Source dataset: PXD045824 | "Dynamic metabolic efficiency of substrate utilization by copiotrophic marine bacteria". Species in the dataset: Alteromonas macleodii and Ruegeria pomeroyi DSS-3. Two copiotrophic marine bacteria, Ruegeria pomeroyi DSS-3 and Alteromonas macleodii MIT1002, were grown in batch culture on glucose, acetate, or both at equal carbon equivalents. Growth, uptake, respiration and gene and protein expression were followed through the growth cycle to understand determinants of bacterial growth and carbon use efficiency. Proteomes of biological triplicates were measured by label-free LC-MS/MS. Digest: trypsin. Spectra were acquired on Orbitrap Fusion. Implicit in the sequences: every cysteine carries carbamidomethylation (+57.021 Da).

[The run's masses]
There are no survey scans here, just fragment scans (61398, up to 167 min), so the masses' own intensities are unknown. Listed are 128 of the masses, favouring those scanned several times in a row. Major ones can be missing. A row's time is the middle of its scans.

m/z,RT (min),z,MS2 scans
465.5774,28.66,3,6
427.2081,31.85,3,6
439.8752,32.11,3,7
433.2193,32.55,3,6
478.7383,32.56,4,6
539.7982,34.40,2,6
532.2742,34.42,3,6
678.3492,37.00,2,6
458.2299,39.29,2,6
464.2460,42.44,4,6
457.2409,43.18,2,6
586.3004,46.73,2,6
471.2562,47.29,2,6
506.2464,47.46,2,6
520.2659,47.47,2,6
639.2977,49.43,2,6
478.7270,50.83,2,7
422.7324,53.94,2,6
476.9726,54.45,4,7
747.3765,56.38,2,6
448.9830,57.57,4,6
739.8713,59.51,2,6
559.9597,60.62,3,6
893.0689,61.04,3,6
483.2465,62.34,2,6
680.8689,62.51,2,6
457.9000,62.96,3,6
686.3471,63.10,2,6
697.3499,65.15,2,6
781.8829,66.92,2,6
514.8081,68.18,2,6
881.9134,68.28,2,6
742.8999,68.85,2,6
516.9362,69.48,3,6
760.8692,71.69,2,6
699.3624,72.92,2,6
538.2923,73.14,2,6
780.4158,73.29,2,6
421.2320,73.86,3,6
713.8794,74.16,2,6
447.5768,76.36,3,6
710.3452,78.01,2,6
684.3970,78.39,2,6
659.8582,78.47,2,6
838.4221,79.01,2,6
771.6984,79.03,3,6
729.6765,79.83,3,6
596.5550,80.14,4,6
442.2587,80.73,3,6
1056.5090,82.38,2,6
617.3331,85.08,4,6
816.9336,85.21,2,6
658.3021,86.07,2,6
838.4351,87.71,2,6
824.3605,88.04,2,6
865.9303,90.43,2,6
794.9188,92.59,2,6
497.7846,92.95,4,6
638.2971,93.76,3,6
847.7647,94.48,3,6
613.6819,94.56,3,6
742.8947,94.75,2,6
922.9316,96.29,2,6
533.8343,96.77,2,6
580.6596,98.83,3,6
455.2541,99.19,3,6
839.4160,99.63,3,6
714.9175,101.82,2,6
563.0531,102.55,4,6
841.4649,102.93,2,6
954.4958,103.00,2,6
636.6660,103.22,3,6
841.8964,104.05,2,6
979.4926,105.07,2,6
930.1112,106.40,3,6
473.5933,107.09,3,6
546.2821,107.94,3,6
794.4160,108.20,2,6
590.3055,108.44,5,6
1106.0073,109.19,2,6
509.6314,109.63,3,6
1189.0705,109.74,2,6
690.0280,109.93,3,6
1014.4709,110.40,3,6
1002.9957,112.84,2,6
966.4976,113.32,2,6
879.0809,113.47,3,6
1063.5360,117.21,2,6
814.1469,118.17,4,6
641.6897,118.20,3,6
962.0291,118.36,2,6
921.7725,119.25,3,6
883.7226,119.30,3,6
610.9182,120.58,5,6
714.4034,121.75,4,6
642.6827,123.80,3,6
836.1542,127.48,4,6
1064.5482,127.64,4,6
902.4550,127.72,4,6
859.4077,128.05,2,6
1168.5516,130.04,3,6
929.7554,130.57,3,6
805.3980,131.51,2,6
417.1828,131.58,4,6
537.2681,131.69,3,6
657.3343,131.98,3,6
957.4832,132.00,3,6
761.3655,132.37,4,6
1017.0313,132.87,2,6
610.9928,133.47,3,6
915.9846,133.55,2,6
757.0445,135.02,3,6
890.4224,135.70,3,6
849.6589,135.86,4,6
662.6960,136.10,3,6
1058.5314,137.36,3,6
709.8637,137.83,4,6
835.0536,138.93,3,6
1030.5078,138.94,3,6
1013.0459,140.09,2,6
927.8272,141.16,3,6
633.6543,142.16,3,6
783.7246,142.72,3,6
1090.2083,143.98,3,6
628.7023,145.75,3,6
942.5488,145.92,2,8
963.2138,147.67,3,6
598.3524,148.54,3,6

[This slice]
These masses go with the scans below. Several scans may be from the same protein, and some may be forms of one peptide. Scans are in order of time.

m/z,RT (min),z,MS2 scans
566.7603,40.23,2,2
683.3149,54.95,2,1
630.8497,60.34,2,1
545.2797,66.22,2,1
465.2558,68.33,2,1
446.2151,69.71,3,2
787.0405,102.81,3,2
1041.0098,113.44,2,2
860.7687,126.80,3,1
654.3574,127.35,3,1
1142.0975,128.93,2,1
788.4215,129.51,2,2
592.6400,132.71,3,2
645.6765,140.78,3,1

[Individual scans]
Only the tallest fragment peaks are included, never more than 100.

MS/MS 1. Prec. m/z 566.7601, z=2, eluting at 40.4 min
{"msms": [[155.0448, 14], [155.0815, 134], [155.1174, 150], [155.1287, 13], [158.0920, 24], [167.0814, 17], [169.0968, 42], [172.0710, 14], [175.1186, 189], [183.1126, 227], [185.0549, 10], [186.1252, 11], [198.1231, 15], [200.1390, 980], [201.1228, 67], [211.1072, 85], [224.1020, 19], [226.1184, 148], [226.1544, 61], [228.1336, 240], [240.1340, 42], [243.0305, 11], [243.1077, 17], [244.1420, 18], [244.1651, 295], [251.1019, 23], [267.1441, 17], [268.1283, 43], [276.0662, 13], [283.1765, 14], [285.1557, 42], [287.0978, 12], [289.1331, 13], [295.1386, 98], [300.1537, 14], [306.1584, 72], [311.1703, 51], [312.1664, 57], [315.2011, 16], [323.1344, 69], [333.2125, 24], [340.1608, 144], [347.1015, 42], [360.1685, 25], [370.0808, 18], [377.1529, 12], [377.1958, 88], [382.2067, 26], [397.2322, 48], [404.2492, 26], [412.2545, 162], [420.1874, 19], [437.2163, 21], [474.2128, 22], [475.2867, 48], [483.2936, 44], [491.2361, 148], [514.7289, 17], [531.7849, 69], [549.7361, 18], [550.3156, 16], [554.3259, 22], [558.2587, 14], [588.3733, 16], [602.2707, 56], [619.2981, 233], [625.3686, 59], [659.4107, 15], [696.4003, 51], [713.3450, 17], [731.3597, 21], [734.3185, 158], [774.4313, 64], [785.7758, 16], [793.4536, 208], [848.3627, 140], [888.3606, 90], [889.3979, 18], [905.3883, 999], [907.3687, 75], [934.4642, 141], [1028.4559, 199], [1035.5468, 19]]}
Peak labels: 175.1186 is y1 +R, 306.1584 is y2 +M, 377.1958 is y3 +A, 491.2361 is y4 +N, 619.2981 is y5 +Q, 734.3185 is y6 +D, 848.3627 is y7 +N, 905.3883 is y8 +G, 228.1336 is b2 +NL, 285.1557 is b3 +G, 158.0920 is y1-NH3, 289.1331 is y2-NH3, 360.1685 is y3-NH3, 474.2128 is y4-NH3, 602.2707 is y5-NH3, 888.3606 is y8-NH3, 211.1072 is b2-NH3, 267.1441 is b3-H2O, 268.1283 is b3-NH3, 200.1390 is a2, 172.0710 is internal-GN, 243.1077 is internal-QN, 287.0978 is internal-GND
Candidates: {"NLGNDQNAMR": "99%"}

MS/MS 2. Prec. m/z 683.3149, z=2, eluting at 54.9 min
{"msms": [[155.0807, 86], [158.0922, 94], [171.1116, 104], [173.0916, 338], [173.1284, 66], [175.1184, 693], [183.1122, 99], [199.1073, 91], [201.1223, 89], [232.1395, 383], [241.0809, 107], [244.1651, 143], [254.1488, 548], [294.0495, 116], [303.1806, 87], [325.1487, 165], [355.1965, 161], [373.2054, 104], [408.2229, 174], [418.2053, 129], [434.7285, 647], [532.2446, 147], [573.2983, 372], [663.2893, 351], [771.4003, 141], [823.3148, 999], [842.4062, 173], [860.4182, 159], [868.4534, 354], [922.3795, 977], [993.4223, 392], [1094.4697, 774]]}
Peak labels: 175.1184 is y1 +R, 232.1395 is y2 +G, 418.2053 is y4 +GE, 532.2446 is y5 +N, 663.2893 is y6 +M, 823.3148 is y7 +C, 922.3795 is y8 +V, 993.4223 is y9 +A, 1094.4697 is y10 +T, 173.0916 is b2 +AT, 373.2054 is b4 +VT, 158.0922 is y1-NH3, 155.0807 is b2-H2O, 254.1488 is b3-H2O, 355.1965 is b4-H2O, 244.1651 is a3, 171.1116 is internal-AV, 173.1284 is internal-TV-CO, 183.1122 is internal-TV-H2O, 201.1223 is internal-TV
Candidates: {"ATVTAVCMNGEGR": "99%"}

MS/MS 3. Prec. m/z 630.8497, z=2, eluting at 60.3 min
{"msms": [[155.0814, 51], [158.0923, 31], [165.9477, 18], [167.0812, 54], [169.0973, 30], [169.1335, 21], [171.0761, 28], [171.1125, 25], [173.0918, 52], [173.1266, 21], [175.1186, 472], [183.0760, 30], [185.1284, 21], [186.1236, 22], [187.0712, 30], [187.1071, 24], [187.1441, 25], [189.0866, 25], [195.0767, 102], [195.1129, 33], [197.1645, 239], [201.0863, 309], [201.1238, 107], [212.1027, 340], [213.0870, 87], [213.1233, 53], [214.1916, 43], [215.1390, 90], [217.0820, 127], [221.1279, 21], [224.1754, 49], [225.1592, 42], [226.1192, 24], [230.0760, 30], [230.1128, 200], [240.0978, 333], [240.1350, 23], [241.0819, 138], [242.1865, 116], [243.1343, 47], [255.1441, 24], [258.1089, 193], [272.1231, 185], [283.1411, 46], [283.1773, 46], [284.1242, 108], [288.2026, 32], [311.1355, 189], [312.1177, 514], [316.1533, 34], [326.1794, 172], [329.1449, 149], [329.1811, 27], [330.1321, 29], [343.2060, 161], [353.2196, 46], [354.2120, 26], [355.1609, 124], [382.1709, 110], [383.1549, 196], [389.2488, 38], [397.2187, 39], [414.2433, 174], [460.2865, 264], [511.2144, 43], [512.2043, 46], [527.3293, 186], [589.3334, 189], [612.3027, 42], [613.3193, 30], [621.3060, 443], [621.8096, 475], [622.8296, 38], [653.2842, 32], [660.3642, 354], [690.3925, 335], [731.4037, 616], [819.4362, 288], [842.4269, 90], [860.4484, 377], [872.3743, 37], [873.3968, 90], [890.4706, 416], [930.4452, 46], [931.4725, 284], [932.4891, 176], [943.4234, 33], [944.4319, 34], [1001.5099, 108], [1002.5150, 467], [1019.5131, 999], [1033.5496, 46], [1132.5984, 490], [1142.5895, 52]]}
Peak labels: 175.1186 is y1 +R, 343.2060 is y3 +PA, 414.2433 is y4 +A, 527.3293 is y5 +L, 690.3925 is y6 +Y, 819.4362 is y7 +E, 890.4706 is y8 +A, 1019.5131 is y9 +E, 1132.5984 is y10 +I, 242.1865 is b2 +KI, 158.0923 is y1-NH3, 326.1794 is y3-NH3, 397.2187 is y4-NH3, 1001.5099 is y9-H2O, 224.1754 is b2-H2O, 225.1592 is b2-NH3, 353.2196 is b3-H2O, 214.1916 is a2, 240.1350 is internal-APA
Candidates: {"KIEAEYLAPAR": "99%"}
Likely also present: QEAAEAAEATLR, charge 2, m/z 630.31; its peaks: 258.1089 is b2, 288.2026 is y2, 329.1449 is b3, 389.2488 is y3, 460.2865 is y4, 589.3334 is y5, 660.3642 is y6, 731.4037 is y7, 860.4484 is y8, 1002.5150 is y10

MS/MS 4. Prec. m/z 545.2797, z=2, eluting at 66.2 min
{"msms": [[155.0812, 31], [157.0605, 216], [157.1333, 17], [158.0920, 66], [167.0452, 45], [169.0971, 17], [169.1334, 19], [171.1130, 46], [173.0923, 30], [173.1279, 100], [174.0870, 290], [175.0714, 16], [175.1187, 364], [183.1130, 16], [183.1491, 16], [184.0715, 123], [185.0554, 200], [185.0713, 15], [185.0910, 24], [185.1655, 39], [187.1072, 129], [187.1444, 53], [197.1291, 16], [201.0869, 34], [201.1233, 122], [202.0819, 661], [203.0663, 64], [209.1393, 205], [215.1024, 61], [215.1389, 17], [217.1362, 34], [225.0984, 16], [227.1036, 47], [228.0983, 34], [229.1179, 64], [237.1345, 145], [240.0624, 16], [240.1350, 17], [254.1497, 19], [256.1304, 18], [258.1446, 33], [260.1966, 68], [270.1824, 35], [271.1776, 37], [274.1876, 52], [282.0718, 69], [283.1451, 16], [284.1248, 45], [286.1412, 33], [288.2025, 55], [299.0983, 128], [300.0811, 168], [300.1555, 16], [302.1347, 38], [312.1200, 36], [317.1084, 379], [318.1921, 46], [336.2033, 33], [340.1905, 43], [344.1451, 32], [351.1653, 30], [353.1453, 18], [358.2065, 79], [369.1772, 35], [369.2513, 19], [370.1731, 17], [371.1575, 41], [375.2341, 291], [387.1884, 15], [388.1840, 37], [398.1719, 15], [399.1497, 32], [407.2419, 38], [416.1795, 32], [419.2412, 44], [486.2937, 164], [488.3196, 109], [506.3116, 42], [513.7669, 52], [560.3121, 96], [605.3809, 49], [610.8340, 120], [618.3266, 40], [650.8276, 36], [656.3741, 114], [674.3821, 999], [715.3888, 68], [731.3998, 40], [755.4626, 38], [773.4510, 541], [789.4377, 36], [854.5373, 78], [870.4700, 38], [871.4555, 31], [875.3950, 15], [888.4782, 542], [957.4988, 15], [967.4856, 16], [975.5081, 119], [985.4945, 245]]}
Peak labels: 175.1187 is y1 +R, 288.2025 is y2 +I, 375.2341 is y3 +S, 488.3196 is y4 +I, 674.3821 is y6 +EG, 773.4510 is y7 +V, 888.4782 is y8 +D, 975.5081 is y9 +S, 202.0819 is b2 +NS, 317.1084 is b3 +D, 416.1795 is b4 +V, 158.0920 is y1-NH3, 271.1776 is y2-NH3, 358.2065 is y3-NH3, 656.3741 is y6-H2O, 870.4700 is y8-H2O, 871.4555 is y8-NH3, 957.4988 is y9-H2O, 184.0715 is b2-H2O, 185.0554 is b2-NH3, 299.0983 is b3-H2O, 300.0811 is b3-NH3, 399.1497 is b4-NH3, 174.0870 is a2, 388.1840 is a4, 171.1130 is internal-GI, 173.1279 is internal-IS-CO, 175.0714 is internal-SD-CO, 183.1130 is internal-IS-H2O, 187.1072 is internal-DV-CO, 201.1233 is internal-IS, 203.0663 is internal-SD, 215.1024 is internal-DV, 229.1179 is internal-VE, 240.1350 is internal-GIS-H2O, 258.1446 is internal-GIS, 284.1248 is internal-SDV-H2O, 286.1412 is internal-VEG, 300.1555 is internal-EGI, 302.1347 is internal-SDV, 344.1451 is internal-DVE, 387.1884 is internal-EGIS
Candidates: {"NSDVEGISIR": "99%"}
Likely also present: HVVAVVPEIK, charge 2, m/z 545.83; its peaks: 237.1345 is b2, 260.1966 is y2, 336.2033 is b3, 407.2419 is b4, 486.2937 is y4, 506.3116 is b5, 755.4626 is y7, 854.5373 is y8

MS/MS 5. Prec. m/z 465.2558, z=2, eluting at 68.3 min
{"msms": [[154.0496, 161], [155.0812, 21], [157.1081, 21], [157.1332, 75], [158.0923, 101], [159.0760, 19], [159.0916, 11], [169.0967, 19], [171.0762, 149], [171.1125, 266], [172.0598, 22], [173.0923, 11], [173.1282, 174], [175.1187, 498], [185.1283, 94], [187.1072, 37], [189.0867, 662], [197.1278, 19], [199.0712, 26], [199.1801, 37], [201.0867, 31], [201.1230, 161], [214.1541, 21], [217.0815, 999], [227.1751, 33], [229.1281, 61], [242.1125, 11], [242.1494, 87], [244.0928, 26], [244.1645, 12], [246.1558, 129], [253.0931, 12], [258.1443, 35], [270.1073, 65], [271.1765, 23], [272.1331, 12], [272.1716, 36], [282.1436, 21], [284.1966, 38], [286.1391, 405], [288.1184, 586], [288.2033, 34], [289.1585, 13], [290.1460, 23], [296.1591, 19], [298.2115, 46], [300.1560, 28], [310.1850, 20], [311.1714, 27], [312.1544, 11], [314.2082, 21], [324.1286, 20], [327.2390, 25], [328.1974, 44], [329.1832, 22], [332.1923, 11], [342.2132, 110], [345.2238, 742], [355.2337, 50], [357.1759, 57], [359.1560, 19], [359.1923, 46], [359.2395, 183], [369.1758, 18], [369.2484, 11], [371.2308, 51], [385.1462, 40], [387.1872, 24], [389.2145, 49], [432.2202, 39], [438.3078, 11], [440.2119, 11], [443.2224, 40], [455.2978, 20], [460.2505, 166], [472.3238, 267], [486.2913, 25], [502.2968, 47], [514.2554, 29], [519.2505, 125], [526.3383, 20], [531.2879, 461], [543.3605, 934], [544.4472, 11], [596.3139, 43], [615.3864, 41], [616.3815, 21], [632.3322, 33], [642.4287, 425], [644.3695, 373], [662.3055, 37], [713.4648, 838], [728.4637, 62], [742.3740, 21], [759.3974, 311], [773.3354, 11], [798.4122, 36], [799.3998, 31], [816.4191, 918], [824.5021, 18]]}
Peak labels: 175.1187 is y1 +R, 288.2033 is y2 +I, 345.2238 is y3 +G, 460.2505 is y4 +D, 531.2879 is y5 +A, 644.3695 is y6 +L, 759.3974 is y7 +D, 816.4191 is y8 +G, 171.1125 is b2 +IG, 286.1391 is b3 +D, 157.1081 is y1-H2O, 158.0923 is y1-NH3, 271.1765 is y2-NH3, 328.1974 is y3-NH3, 443.2224 is y4-NH3, 742.3740 is y7-NH3, 798.4122 is y8-H2O, 799.3998 is y8-NH3, 258.1443 is a3, 244.0928 is internal-ADG, 300.1560 is internal-DLA, 357.1759 is internal-GDLA
Candidates: {"IGDLADGIR": "99%"}
Likely also present: SEAVAILAR, charge 2, m/z 465.27; its peaks: 217.0815 is b2, 246.1558 is y2, 288.1184 is b3, 359.2395 is y3, 387.1872 is b4, 472.3238 is y4, 543.3605 is y5, 642.4287 is y6, 713.4648 is y7

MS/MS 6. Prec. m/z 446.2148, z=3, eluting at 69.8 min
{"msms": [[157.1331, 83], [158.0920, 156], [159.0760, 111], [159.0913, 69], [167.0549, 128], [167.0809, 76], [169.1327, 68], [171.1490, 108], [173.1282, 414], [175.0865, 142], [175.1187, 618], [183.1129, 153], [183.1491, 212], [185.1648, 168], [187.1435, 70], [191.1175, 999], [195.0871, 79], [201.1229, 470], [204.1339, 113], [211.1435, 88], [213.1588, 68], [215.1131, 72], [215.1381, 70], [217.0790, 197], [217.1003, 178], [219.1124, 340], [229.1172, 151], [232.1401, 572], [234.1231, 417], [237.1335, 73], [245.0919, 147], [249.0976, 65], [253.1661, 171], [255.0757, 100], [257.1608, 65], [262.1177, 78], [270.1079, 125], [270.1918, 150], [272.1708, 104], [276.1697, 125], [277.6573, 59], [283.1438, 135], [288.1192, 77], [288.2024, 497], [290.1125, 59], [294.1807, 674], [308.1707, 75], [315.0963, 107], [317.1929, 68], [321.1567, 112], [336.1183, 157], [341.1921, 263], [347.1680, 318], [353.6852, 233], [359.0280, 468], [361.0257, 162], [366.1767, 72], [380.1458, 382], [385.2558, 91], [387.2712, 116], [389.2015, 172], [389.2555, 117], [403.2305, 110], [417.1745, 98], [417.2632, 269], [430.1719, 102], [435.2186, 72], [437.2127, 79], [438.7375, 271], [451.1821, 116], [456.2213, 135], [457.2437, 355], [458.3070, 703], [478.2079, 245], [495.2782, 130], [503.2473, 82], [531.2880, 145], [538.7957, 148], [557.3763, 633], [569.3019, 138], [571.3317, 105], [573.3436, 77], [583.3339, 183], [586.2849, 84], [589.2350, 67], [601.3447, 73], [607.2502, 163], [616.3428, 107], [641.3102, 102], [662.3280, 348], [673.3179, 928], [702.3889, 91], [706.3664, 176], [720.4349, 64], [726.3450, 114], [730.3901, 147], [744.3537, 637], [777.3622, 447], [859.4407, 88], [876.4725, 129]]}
Peak labels: 175.1187 is y1 +R, 232.1401 is y2 +G, 347.1680 is y3 +D, 478.2079 is y4 +M, 607.2502 is y5 +E, 270.1918 is b2 +IR, 417.2632 is b3 +F, 601.3447 is b5 +PS, 730.3901 is b6 +E, 859.4407 is b7 +E, 158.0920 is y1-NH3, 215.1131 is y2-NH3, 589.2350 is y5-H2O, 253.1661 is b2-NH3, 583.3339 is b5-H2O, 702.3889 is a6
Candidates: {"IRFPSEEMDGR": "99%"}
Likely also present: NFSIVAHIDHGK, charge 3, m/z 446.57; its peaks: 204.1339 is y2, 262.1177 is b2, 341.1921 is y3, 456.2213 is y4, 569.3019 is y5, 706.3664 is y6, 876.4725 is y8

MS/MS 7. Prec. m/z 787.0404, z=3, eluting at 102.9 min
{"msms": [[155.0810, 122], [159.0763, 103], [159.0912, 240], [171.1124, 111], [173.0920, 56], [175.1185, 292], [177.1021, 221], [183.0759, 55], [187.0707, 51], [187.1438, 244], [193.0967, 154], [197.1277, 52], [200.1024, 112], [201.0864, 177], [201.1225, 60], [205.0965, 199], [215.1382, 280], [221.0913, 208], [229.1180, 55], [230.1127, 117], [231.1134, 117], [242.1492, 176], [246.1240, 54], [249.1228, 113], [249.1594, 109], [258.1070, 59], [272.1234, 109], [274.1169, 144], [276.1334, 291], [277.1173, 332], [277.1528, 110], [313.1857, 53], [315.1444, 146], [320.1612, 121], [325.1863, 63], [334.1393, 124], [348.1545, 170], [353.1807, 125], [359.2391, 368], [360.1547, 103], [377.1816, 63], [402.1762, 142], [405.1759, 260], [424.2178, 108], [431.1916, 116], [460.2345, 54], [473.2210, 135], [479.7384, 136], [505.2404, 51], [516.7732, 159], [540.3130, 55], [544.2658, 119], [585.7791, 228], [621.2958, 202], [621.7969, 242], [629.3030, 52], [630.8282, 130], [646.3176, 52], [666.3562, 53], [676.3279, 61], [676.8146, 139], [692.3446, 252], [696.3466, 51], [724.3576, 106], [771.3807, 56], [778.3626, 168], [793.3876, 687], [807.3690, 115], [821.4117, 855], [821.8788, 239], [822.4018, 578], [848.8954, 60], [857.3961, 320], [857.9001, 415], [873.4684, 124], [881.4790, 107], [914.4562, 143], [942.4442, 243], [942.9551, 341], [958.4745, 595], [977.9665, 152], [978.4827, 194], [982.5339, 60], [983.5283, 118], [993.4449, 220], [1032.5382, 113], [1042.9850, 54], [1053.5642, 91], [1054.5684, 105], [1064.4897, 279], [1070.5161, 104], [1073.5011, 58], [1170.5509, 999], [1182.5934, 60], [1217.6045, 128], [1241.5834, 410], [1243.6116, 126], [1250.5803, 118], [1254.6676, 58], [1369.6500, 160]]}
Peak labels: 175.1185 is y1 +R, 359.2391 is y3 +LA, 724.3576 is y6 +YSD, 821.4117 is y7 +P, 958.4745 is y8 +H, 479.7384 is y8(2+), 1073.5011 is y9 +D, 1170.5509 is y10 +P, 585.7791 is y10(2+), 1241.5834 is y11 +A, 621.2958 is y11(2+), 1369.6500 is y12 +Q, 778.3626 is y13(2+) +W, 821.8788 is y14(2+) +S, 857.3961 is y15(2+) +A, 942.4442 is y17(2+) +GL, 977.9665 is y18(2+) +A, 276.1334 is b3 +AGF, 405.1759 is b4 +E, 646.3176 is b7 +AGL, 544.2658 is y5-NH3, 676.3279 is y12-H2O(2+), 676.8146 is y12-NH3(2+), 848.8954 is y15-NH3(2+), 377.1816 is a4, 242.1492 is internal-AGL, 258.1070 is internal-EAG, 313.1857 is internal-AGLA, 334.1393 is internal-GFE, 348.1545 is internal-FEA, 402.1762 is internal-SWQ, 159.0912 is W immonium, 621.7969 is y11(2+)+i, 857.9001 is y15(2+)+i
Candidates: {"AGFEAGLASWQAPDHPYSDLAR": "99%"}

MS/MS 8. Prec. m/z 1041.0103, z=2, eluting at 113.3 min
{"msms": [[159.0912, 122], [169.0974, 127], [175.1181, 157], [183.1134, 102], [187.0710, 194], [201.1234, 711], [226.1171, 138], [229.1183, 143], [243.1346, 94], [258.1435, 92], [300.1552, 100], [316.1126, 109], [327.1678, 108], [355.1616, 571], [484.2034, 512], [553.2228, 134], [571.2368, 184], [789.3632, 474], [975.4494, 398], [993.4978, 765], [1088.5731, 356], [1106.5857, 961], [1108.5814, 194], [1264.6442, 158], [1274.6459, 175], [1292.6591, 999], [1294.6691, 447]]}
Peak labels: 789.3632 is y8, 975.4494 is y9 +W, 229.1183 is b2 +EV, 993.4978 is b10, 1106.5857 is b11 +I, 1292.6591 is b12 +W, 1088.5731 is b11-H2O, 1274.6459 is b12-H2O, 201.1234 is a2, 169.0974 is internal-PA, 187.0710 is internal-GE, 226.1171 is internal-PAG, 316.1126 is internal-GEE, 355.1616 is internal-PAGE, 484.2034 is internal-PAGEE, 571.2368 is internal-PAGEES, 159.0912 is W immonium
Candidates: {"EVLGLTGDHAIWPAGEESLS": "60%"}

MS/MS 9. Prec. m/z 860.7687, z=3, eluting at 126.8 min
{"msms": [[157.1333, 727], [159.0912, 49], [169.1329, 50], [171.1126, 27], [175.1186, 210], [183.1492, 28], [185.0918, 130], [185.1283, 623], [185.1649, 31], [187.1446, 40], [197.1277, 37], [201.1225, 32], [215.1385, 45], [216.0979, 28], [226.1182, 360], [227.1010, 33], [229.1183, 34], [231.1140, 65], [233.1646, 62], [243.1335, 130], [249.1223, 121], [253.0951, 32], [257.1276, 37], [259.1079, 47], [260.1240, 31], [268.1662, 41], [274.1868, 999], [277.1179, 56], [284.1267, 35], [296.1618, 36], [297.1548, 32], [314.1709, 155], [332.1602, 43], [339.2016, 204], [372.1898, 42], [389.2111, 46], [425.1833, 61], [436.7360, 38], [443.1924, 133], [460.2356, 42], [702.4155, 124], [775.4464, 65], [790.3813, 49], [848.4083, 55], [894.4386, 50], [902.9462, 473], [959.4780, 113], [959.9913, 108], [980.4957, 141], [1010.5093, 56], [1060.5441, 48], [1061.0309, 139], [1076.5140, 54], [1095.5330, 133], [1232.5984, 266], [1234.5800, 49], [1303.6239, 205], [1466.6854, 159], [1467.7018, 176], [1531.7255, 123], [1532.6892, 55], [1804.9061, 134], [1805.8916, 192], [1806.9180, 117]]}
Peak labels: 175.1186 is y1 +R, 274.1868 is y2 +V, 389.2111 is y3 +D, 702.4155 is y6 +TVI, 980.4957 is y8 +YD, 1095.5330 is y9 +D, 1232.5984 is y10 +H, 1303.6239 is y11 +A, 1466.6854 is y12 +Y, 790.3813 is y13(2+) +L, 1804.9061 is y15 +PQ, 902.9462 is y15(2+), 959.4780 is y16(2+) +L, 1060.5441 is y18(2+) +TT, 185.1283 is b2 +AL, 314.1709 is b3 +E, 372.1898 is y3-NH3, 894.4386 is y15-NH3(2+), 296.1618 is b3-H2O, 157.1333 is a2, 187.1446 is internal-TL-CO, 197.1277 is internal-TL-H2O, 201.1225 is internal-TV, 215.1385 is internal-TL, 226.1182 is internal-PQ, 229.1183 is internal-ID, 231.1140 is internal-FT-H2O, 243.1335 is internal-LE, 249.1223 is internal-FT, 253.0951 is internal-HD, 259.1079 is internal-EF-H2O, 277.1179 is internal-EF, 339.2016 is internal-LPQ
Candidates: {"ALEFTTLPQLYAHDYDTVIDVR": "99%"}

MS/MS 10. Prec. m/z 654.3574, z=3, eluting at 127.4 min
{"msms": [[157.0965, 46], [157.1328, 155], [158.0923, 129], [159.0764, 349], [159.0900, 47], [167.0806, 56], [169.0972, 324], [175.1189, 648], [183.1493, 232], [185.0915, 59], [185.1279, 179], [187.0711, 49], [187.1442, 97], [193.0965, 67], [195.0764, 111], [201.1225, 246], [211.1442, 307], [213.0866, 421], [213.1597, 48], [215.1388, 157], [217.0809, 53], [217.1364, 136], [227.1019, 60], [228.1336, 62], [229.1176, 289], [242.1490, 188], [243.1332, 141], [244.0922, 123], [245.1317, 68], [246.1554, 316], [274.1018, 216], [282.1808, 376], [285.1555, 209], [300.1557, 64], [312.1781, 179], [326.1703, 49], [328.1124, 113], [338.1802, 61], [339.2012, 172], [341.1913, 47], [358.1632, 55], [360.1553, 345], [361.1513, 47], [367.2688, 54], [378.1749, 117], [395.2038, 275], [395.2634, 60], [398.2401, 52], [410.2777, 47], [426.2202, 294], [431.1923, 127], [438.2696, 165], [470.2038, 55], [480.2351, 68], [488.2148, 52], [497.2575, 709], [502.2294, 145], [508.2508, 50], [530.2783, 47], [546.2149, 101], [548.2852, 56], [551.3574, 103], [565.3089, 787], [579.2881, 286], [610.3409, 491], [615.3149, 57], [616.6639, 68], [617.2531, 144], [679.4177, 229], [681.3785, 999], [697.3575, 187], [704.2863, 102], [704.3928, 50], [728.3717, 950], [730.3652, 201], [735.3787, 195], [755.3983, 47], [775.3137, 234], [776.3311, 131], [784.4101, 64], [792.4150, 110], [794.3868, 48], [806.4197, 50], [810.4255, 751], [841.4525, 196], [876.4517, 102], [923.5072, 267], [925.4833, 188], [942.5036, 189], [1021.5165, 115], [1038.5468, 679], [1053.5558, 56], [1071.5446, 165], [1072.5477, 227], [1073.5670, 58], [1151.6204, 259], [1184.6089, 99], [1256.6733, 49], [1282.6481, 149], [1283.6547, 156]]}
Peak labels: 175.1189 is y1 +R, 312.1781 is y2 +H, 426.2202 is y3 +N, 497.2575 is y4 +A, 610.3409 is y5 +L, 681.3785 is y6 +A, 341.1913 is y6(2+), 810.4255 is y7 +E, 923.5072 is y8 +L, 1151.6204 is y10 +LD, 1282.6481 is y11 +M, 755.3983 is y13(2+) +VQ, 616.6639 is y17(3+), 211.1442 is b2 +LP, 282.1808 is b3 +A, 395.2634 is b4 +L, 551.3574 is b6 +GV, 679.4177 is b7 +Q, 1038.5468 is b10 +MLD, 158.0923 is y1-NH3, 480.2351 is y4-NH3, 792.4150 is y7-H2O, 1021.5165 is y9-NH3, 697.3575 is y12-NH3(2+), 183.1493 is a2, 367.2688 is a4, 242.1490 is internal-ALG, 285.1555 is internal-GVQ, 339.2012 is internal-PALG, 358.1632 is internal-DLE, 398.2401 is internal-LGVQ, 438.2696 is internal-PALGV, 488.2148 is internal-QMLD, 1283.6547 is y11+i
Candidates: {"LPALGVQMLDLEALANHR": "99%"}
Likely also present: SADPDFAAIETLYGIGYR, charge 3, m/z 653.65; its peaks: 159.0764 is b2, 274.1018 is b3, 338.1802 is y2, 395.2038 is y3, 565.3089 is y5, 704.2863 is b7, 728.3717 is y6, 841.4525 is y7, 942.5036 is y8, 1071.5446 is y9

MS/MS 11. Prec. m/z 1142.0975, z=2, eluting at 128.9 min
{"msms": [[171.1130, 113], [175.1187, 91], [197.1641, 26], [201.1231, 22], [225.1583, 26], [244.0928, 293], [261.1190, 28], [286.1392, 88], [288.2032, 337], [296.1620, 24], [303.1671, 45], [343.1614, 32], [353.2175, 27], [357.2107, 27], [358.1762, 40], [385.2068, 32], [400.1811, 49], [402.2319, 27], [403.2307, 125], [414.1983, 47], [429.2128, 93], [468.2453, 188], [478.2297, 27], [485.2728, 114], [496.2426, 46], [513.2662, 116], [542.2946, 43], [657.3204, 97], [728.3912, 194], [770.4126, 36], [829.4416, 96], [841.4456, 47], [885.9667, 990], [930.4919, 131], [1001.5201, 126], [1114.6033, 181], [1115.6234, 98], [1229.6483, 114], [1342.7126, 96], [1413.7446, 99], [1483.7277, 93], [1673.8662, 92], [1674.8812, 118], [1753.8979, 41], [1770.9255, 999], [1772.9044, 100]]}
Peak labels: 175.1187 is y1 +R, 288.2032 is y2 +L, 403.2307 is y3 +D, 728.3912 is y6 +PID, 829.4416 is y7 +T, 930.4919 is y8 +T, 1001.5201 is y9 +A, 1114.6033 is y10 +L, 1229.6483 is y11 +D, 1342.7126 is y12 +L, 1413.7446 is y13 +A, 1673.8662 is y15 +PY, 1770.9255 is y16 +P, 885.9667 is y16(2+), 171.1130 is b2 +GI, 286.1392 is b3 +D, 414.1983 is b4 +Q, 513.2662 is b5 +V, 1753.8979 is y16-NH3, 496.2426 is b5-NH3, 485.2728 is a5, 244.0928 is internal-DQ, 343.1614 is internal-DQV, 358.1762 is internal-PPY, 429.2128 is internal-PPYA, 542.2946 is internal-PPYAL, 657.3204 is internal-PPYALD, 1674.8812 is y15+i
Candidates: {"GIDQVPPYALDLATTPIDDLR": "99%"}

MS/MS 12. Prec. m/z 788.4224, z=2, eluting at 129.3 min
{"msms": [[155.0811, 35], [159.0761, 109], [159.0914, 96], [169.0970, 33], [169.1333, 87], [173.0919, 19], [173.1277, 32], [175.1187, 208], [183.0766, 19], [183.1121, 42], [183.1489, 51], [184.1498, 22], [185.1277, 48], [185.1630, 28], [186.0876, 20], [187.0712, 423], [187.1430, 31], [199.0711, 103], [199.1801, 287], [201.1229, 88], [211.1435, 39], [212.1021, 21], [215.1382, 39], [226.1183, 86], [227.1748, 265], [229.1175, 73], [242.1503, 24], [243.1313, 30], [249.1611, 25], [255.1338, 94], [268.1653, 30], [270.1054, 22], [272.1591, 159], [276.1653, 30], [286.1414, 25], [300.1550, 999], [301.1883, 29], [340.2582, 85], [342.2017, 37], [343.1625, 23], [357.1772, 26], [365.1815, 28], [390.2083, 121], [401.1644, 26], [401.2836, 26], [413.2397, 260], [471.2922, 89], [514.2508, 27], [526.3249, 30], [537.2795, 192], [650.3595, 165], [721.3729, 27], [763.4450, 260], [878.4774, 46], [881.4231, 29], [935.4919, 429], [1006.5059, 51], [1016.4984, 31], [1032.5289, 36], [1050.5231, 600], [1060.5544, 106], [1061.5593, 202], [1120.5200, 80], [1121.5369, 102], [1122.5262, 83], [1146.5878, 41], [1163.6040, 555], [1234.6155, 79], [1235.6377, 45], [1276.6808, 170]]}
Peak labels: 175.1187 is y1 +R, 276.1653 is y2 +T, 390.2083 is y3 +N, 537.2795 is y4 +F, 650.3595 is y5 +L, 763.4450 is y6 +L, 878.4774 is y7 +D, 935.4919 is y8 +G, 1050.5231 is y9 +D, 1163.6040 is y10 +L, 1276.6808 is y11 +L, 187.0712 is b2 +DA, 300.1550 is b3 +L, 413.2397 is b4 +L, 526.3249 is b5 +L, 1146.5878 is y10-NH3, 159.0761 is a2, 272.1591 is a3, 185.1277 is internal-AL, 199.1801 is internal-LL-CO, 201.1229 is internal-LD-CO, 227.1748 is internal-LL, 229.1175 is internal-LD, 286.1414 is internal-LDG, 340.2582 is internal-LLL, 342.2017 is internal-LLD, 401.1644 is internal-LDGD
Candidates: {"DALLLDGDLLFNTR": "99%"}

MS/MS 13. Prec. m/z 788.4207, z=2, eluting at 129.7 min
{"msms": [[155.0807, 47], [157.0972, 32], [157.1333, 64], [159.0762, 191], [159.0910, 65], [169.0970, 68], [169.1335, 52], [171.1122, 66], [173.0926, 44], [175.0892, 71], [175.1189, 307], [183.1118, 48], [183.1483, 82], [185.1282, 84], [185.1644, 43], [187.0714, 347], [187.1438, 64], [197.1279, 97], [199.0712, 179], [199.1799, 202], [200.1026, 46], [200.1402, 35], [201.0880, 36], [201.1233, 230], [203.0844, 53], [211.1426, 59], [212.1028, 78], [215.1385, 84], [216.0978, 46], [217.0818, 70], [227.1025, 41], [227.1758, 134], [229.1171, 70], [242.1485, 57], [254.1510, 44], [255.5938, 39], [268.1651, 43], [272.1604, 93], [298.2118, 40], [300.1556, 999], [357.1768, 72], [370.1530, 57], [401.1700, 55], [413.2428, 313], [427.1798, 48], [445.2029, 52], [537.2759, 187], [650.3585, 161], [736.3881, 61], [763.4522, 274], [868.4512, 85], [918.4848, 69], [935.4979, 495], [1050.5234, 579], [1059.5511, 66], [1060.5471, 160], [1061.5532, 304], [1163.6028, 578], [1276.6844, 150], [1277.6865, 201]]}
Same precursor as scan 12 and at about the same time. The peaks in common include that scan's y1, y4, y5, y6, y8, y9, y10 and y11.
Peak labels: 175.1189 is y1 +R, 537.2759 is y4 +FNT, 650.3585 is y5 +L, 763.4522 is y6 +L, 935.4979 is y8 +GD, 1050.5234 is y9 +D, 1163.6028 is y10 +L, 1276.6844 is y11 +L, 187.0714 is b2 +DA, 300.1556 is b3 +L, 413.2428 is b4 +L, 918.4848 is y8-NH3, 159.0762 is a2, 272.1604 is a3, 157.1333 is internal-AL-CO, 185.1282 is internal-AL, 199.1799 is internal-LL-CO, 201.1233 is internal-LD-CO, 216.0978 is internal-NT, 227.1758 is internal-LL, 229.1171 is internal-LD, 298.2118 is internal-ALL, 401.1700 is internal-LDGD, 1277.6865 is y11+i
Candidates: {"DALLLDGDLLFNTR": "99%"}

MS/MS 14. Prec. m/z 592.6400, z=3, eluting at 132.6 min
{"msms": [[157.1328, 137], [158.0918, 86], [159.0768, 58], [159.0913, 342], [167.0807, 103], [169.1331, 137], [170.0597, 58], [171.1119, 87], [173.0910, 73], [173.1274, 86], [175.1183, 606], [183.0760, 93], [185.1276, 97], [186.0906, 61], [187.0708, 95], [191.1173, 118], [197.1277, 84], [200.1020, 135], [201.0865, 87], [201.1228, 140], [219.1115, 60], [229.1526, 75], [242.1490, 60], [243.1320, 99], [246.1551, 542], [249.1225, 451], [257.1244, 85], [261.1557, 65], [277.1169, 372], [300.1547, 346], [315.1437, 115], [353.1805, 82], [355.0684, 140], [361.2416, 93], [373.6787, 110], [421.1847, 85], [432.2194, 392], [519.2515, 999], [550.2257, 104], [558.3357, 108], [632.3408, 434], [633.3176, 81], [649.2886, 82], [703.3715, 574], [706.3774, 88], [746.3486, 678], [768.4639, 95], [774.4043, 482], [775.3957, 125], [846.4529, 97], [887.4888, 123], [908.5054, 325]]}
Peak labels: 175.1183 is y1 +R, 246.1551 is y2 +A, 432.2194 is y4 +GE, 519.2515 is y5 +S, 632.3408 is y6 +L, 703.3715 is y7 +A, 774.4043 is y8 +A, 887.4888 is y9 +I, 187.0708 is b2 +AD, 300.1547 is b3 +I, 158.0918 is y1-NH3, 159.0768 is a2, 157.1328 is internal-IA-CO, 173.0910 is internal-EA-CO, 173.1274 is internal-LS-CO, 183.0760 is internal-EA-H2O, 185.1276 is internal-IA, 201.0865 is internal-EA, 201.1228 is internal-LS, 242.1490 is internal-QI, 257.1244 is internal-QQ, 315.1437 is internal-WQ, 159.0913 is W immonium
Candidates: {"ADIFWQQIAALSGEAR": "99%"}

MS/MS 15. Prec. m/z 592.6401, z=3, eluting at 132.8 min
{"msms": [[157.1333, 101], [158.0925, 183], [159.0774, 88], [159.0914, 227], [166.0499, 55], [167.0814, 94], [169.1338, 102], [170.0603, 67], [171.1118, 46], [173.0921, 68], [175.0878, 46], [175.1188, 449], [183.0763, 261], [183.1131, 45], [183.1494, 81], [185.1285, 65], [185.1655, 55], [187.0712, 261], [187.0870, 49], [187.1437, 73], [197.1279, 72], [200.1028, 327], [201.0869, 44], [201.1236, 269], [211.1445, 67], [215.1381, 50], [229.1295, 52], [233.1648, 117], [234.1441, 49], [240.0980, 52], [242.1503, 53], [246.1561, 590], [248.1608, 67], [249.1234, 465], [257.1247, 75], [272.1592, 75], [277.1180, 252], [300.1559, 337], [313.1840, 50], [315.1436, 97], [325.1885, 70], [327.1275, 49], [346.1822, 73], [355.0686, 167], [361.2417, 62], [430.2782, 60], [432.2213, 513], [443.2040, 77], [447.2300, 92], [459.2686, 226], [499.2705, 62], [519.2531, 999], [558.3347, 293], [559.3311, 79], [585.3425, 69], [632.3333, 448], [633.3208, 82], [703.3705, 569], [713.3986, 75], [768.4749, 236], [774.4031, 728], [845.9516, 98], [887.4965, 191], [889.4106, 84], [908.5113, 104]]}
The same precursor as scan 14 and at about the same time. Shared peaks include scan 14's y1, y2, y4, y5, y6, y7, y8 and y9.
Peak labels: 175.1188 is y1 +R, 246.1561 is y2 +A, 432.2213 is y4 +GE, 519.2531 is y5 +S, 632.3333 is y6 +L, 703.3705 is y7 +A, 774.4031 is y8 +A, 887.4965 is y9 +I, 187.0712 is b2 +AD, 300.1559 is b3 +I, 447.2300 is b4 +F, 889.4106 is b7 +WQQ, 158.0925 is y1-NH3, 229.1295 is y2-NH3, 499.2705 is y10-H2O(2+), 159.0774 is a2, 272.1592 is a3, 157.1333 is internal-IA-CO, 173.0921 is internal-EA-CO, 183.0763 is internal-EA-H2O, 183.1131 is internal-LS-H2O, 185.1285 is internal-IA, 201.0869 is internal-EA, 201.1236 is internal-LS, 242.1503 is internal-QI, 257.1247 is internal-QQ, 315.1436 is internal-WQ, 443.2040 is internal-WQQ, 159.0914 is W immonium
Candidates: {"ADIFWQQIAALSGEAR": "99%"}

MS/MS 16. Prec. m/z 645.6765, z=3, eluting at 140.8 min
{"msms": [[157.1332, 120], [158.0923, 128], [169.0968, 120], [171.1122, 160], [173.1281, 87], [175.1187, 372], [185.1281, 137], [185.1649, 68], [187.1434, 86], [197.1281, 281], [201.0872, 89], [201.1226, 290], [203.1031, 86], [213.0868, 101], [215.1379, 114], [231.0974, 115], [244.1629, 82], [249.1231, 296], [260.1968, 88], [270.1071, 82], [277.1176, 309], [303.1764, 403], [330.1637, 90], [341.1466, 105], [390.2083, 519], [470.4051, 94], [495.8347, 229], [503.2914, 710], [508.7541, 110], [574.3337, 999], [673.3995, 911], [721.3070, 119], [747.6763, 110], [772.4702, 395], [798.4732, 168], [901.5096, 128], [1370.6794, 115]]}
Peak labels: 175.1187 is y1 +R, 303.1764 is y3 +GA, 390.2083 is y4 +S, 503.2914 is y5 +L, 574.3337 is y6 +A, 673.3995 is y7 +V, 772.4702 is y8 +V, 901.5096 is y9 +E, 277.1176 is b2 +FE, 721.3070 is b6, 158.0923 is y1-NH3, 249.1231 is a2, 157.1332 is internal-AL-CO, 171.1122 is internal-VA, 173.1281 is internal-TV-CO, 185.1281 is internal-AL, 187.1434 is internal-LT-CO, 197.1281 is internal-LT-H2O, 201.1226 is internal-TV, 203.1031 is internal-TE-CO, 213.0868 is internal-TE-H2O, 215.1379 is internal-LT, 231.0974 is internal-TE, 330.1637 is internal-DLT
Candidates: {"FEDDLTVLTEVVALSGAR": "99%"}

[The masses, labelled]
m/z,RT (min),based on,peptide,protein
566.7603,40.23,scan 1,NLGNDQNAMR,Uncharacterized protein (Q5LNU0)
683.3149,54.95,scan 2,ATVTAVCMNGEGR,Uncharacterized protein (Q5LNU0)
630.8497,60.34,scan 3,KIEAEYLAPAR,Uncharacterized protein (Q5LNU0)
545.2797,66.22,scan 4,NSDVEGISIR,hsdS
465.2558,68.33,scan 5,IGDLADGIR,hsdS
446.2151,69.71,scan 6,IRFPSEEMDGR,hsdS
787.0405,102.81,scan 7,AGFEAGLASWQAPDHPYSDLAR,Maspardin (Q5LLU0)
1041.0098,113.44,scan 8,EVLGLTGDHAIWPAGEESLS (uncertain),"Maspardin (Q5LLU0), if the peptide is right"
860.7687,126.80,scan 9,ALEFTTLPQLYAHDYDTVIDVR,Rhodanese domain-containing protein (Q5LPE8)
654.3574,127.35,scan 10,LPALGVQMLDLEALANHR,Rhodanese domain-containing protein (Q5LPE8)
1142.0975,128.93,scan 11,GIDQVPPYALDLATTPIDDLR,Maspardin (Q5LLU0)
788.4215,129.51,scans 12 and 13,DALLLDGDLLFNTR,hsdS
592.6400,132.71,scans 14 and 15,ADIFWQQIAALSGEAR,Maspardin (Q5LLU0)
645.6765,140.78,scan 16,FEDDLTVLTEVVALSGAR,Uncharacterized protein (Q5LNU0)

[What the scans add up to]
- Scans 1, 2, 3 and 16: 4 peptides of Uncharacterized protein (SPO3113, Q5LNU0). These scans cover residues 39-48, 58-86 and 103-115 of its 127 residues.
- Scans 4, 5, 6, 12 and 13: 4 peptides of Type I restriction-modification system, S subunit (hsdS, Q5LPW5). These scans cover residues 9-17, 145-154, 287-300 and 328-338 of its 434 residues.
- Scans 7, 11, 14 and 15: 3 peptides of Maspardin (SPO3831, Q5LLU0). These scans cover residues 51-66 and 134-176 of its 285 residues. Scan 8 may belong here too.
- Scans 9 and 10: 2 peptides of Rhodanese domain-containing protein (SPO2900, Q5LPE8). These scans cover residues 2-23 and 161-178 of its 350 residues.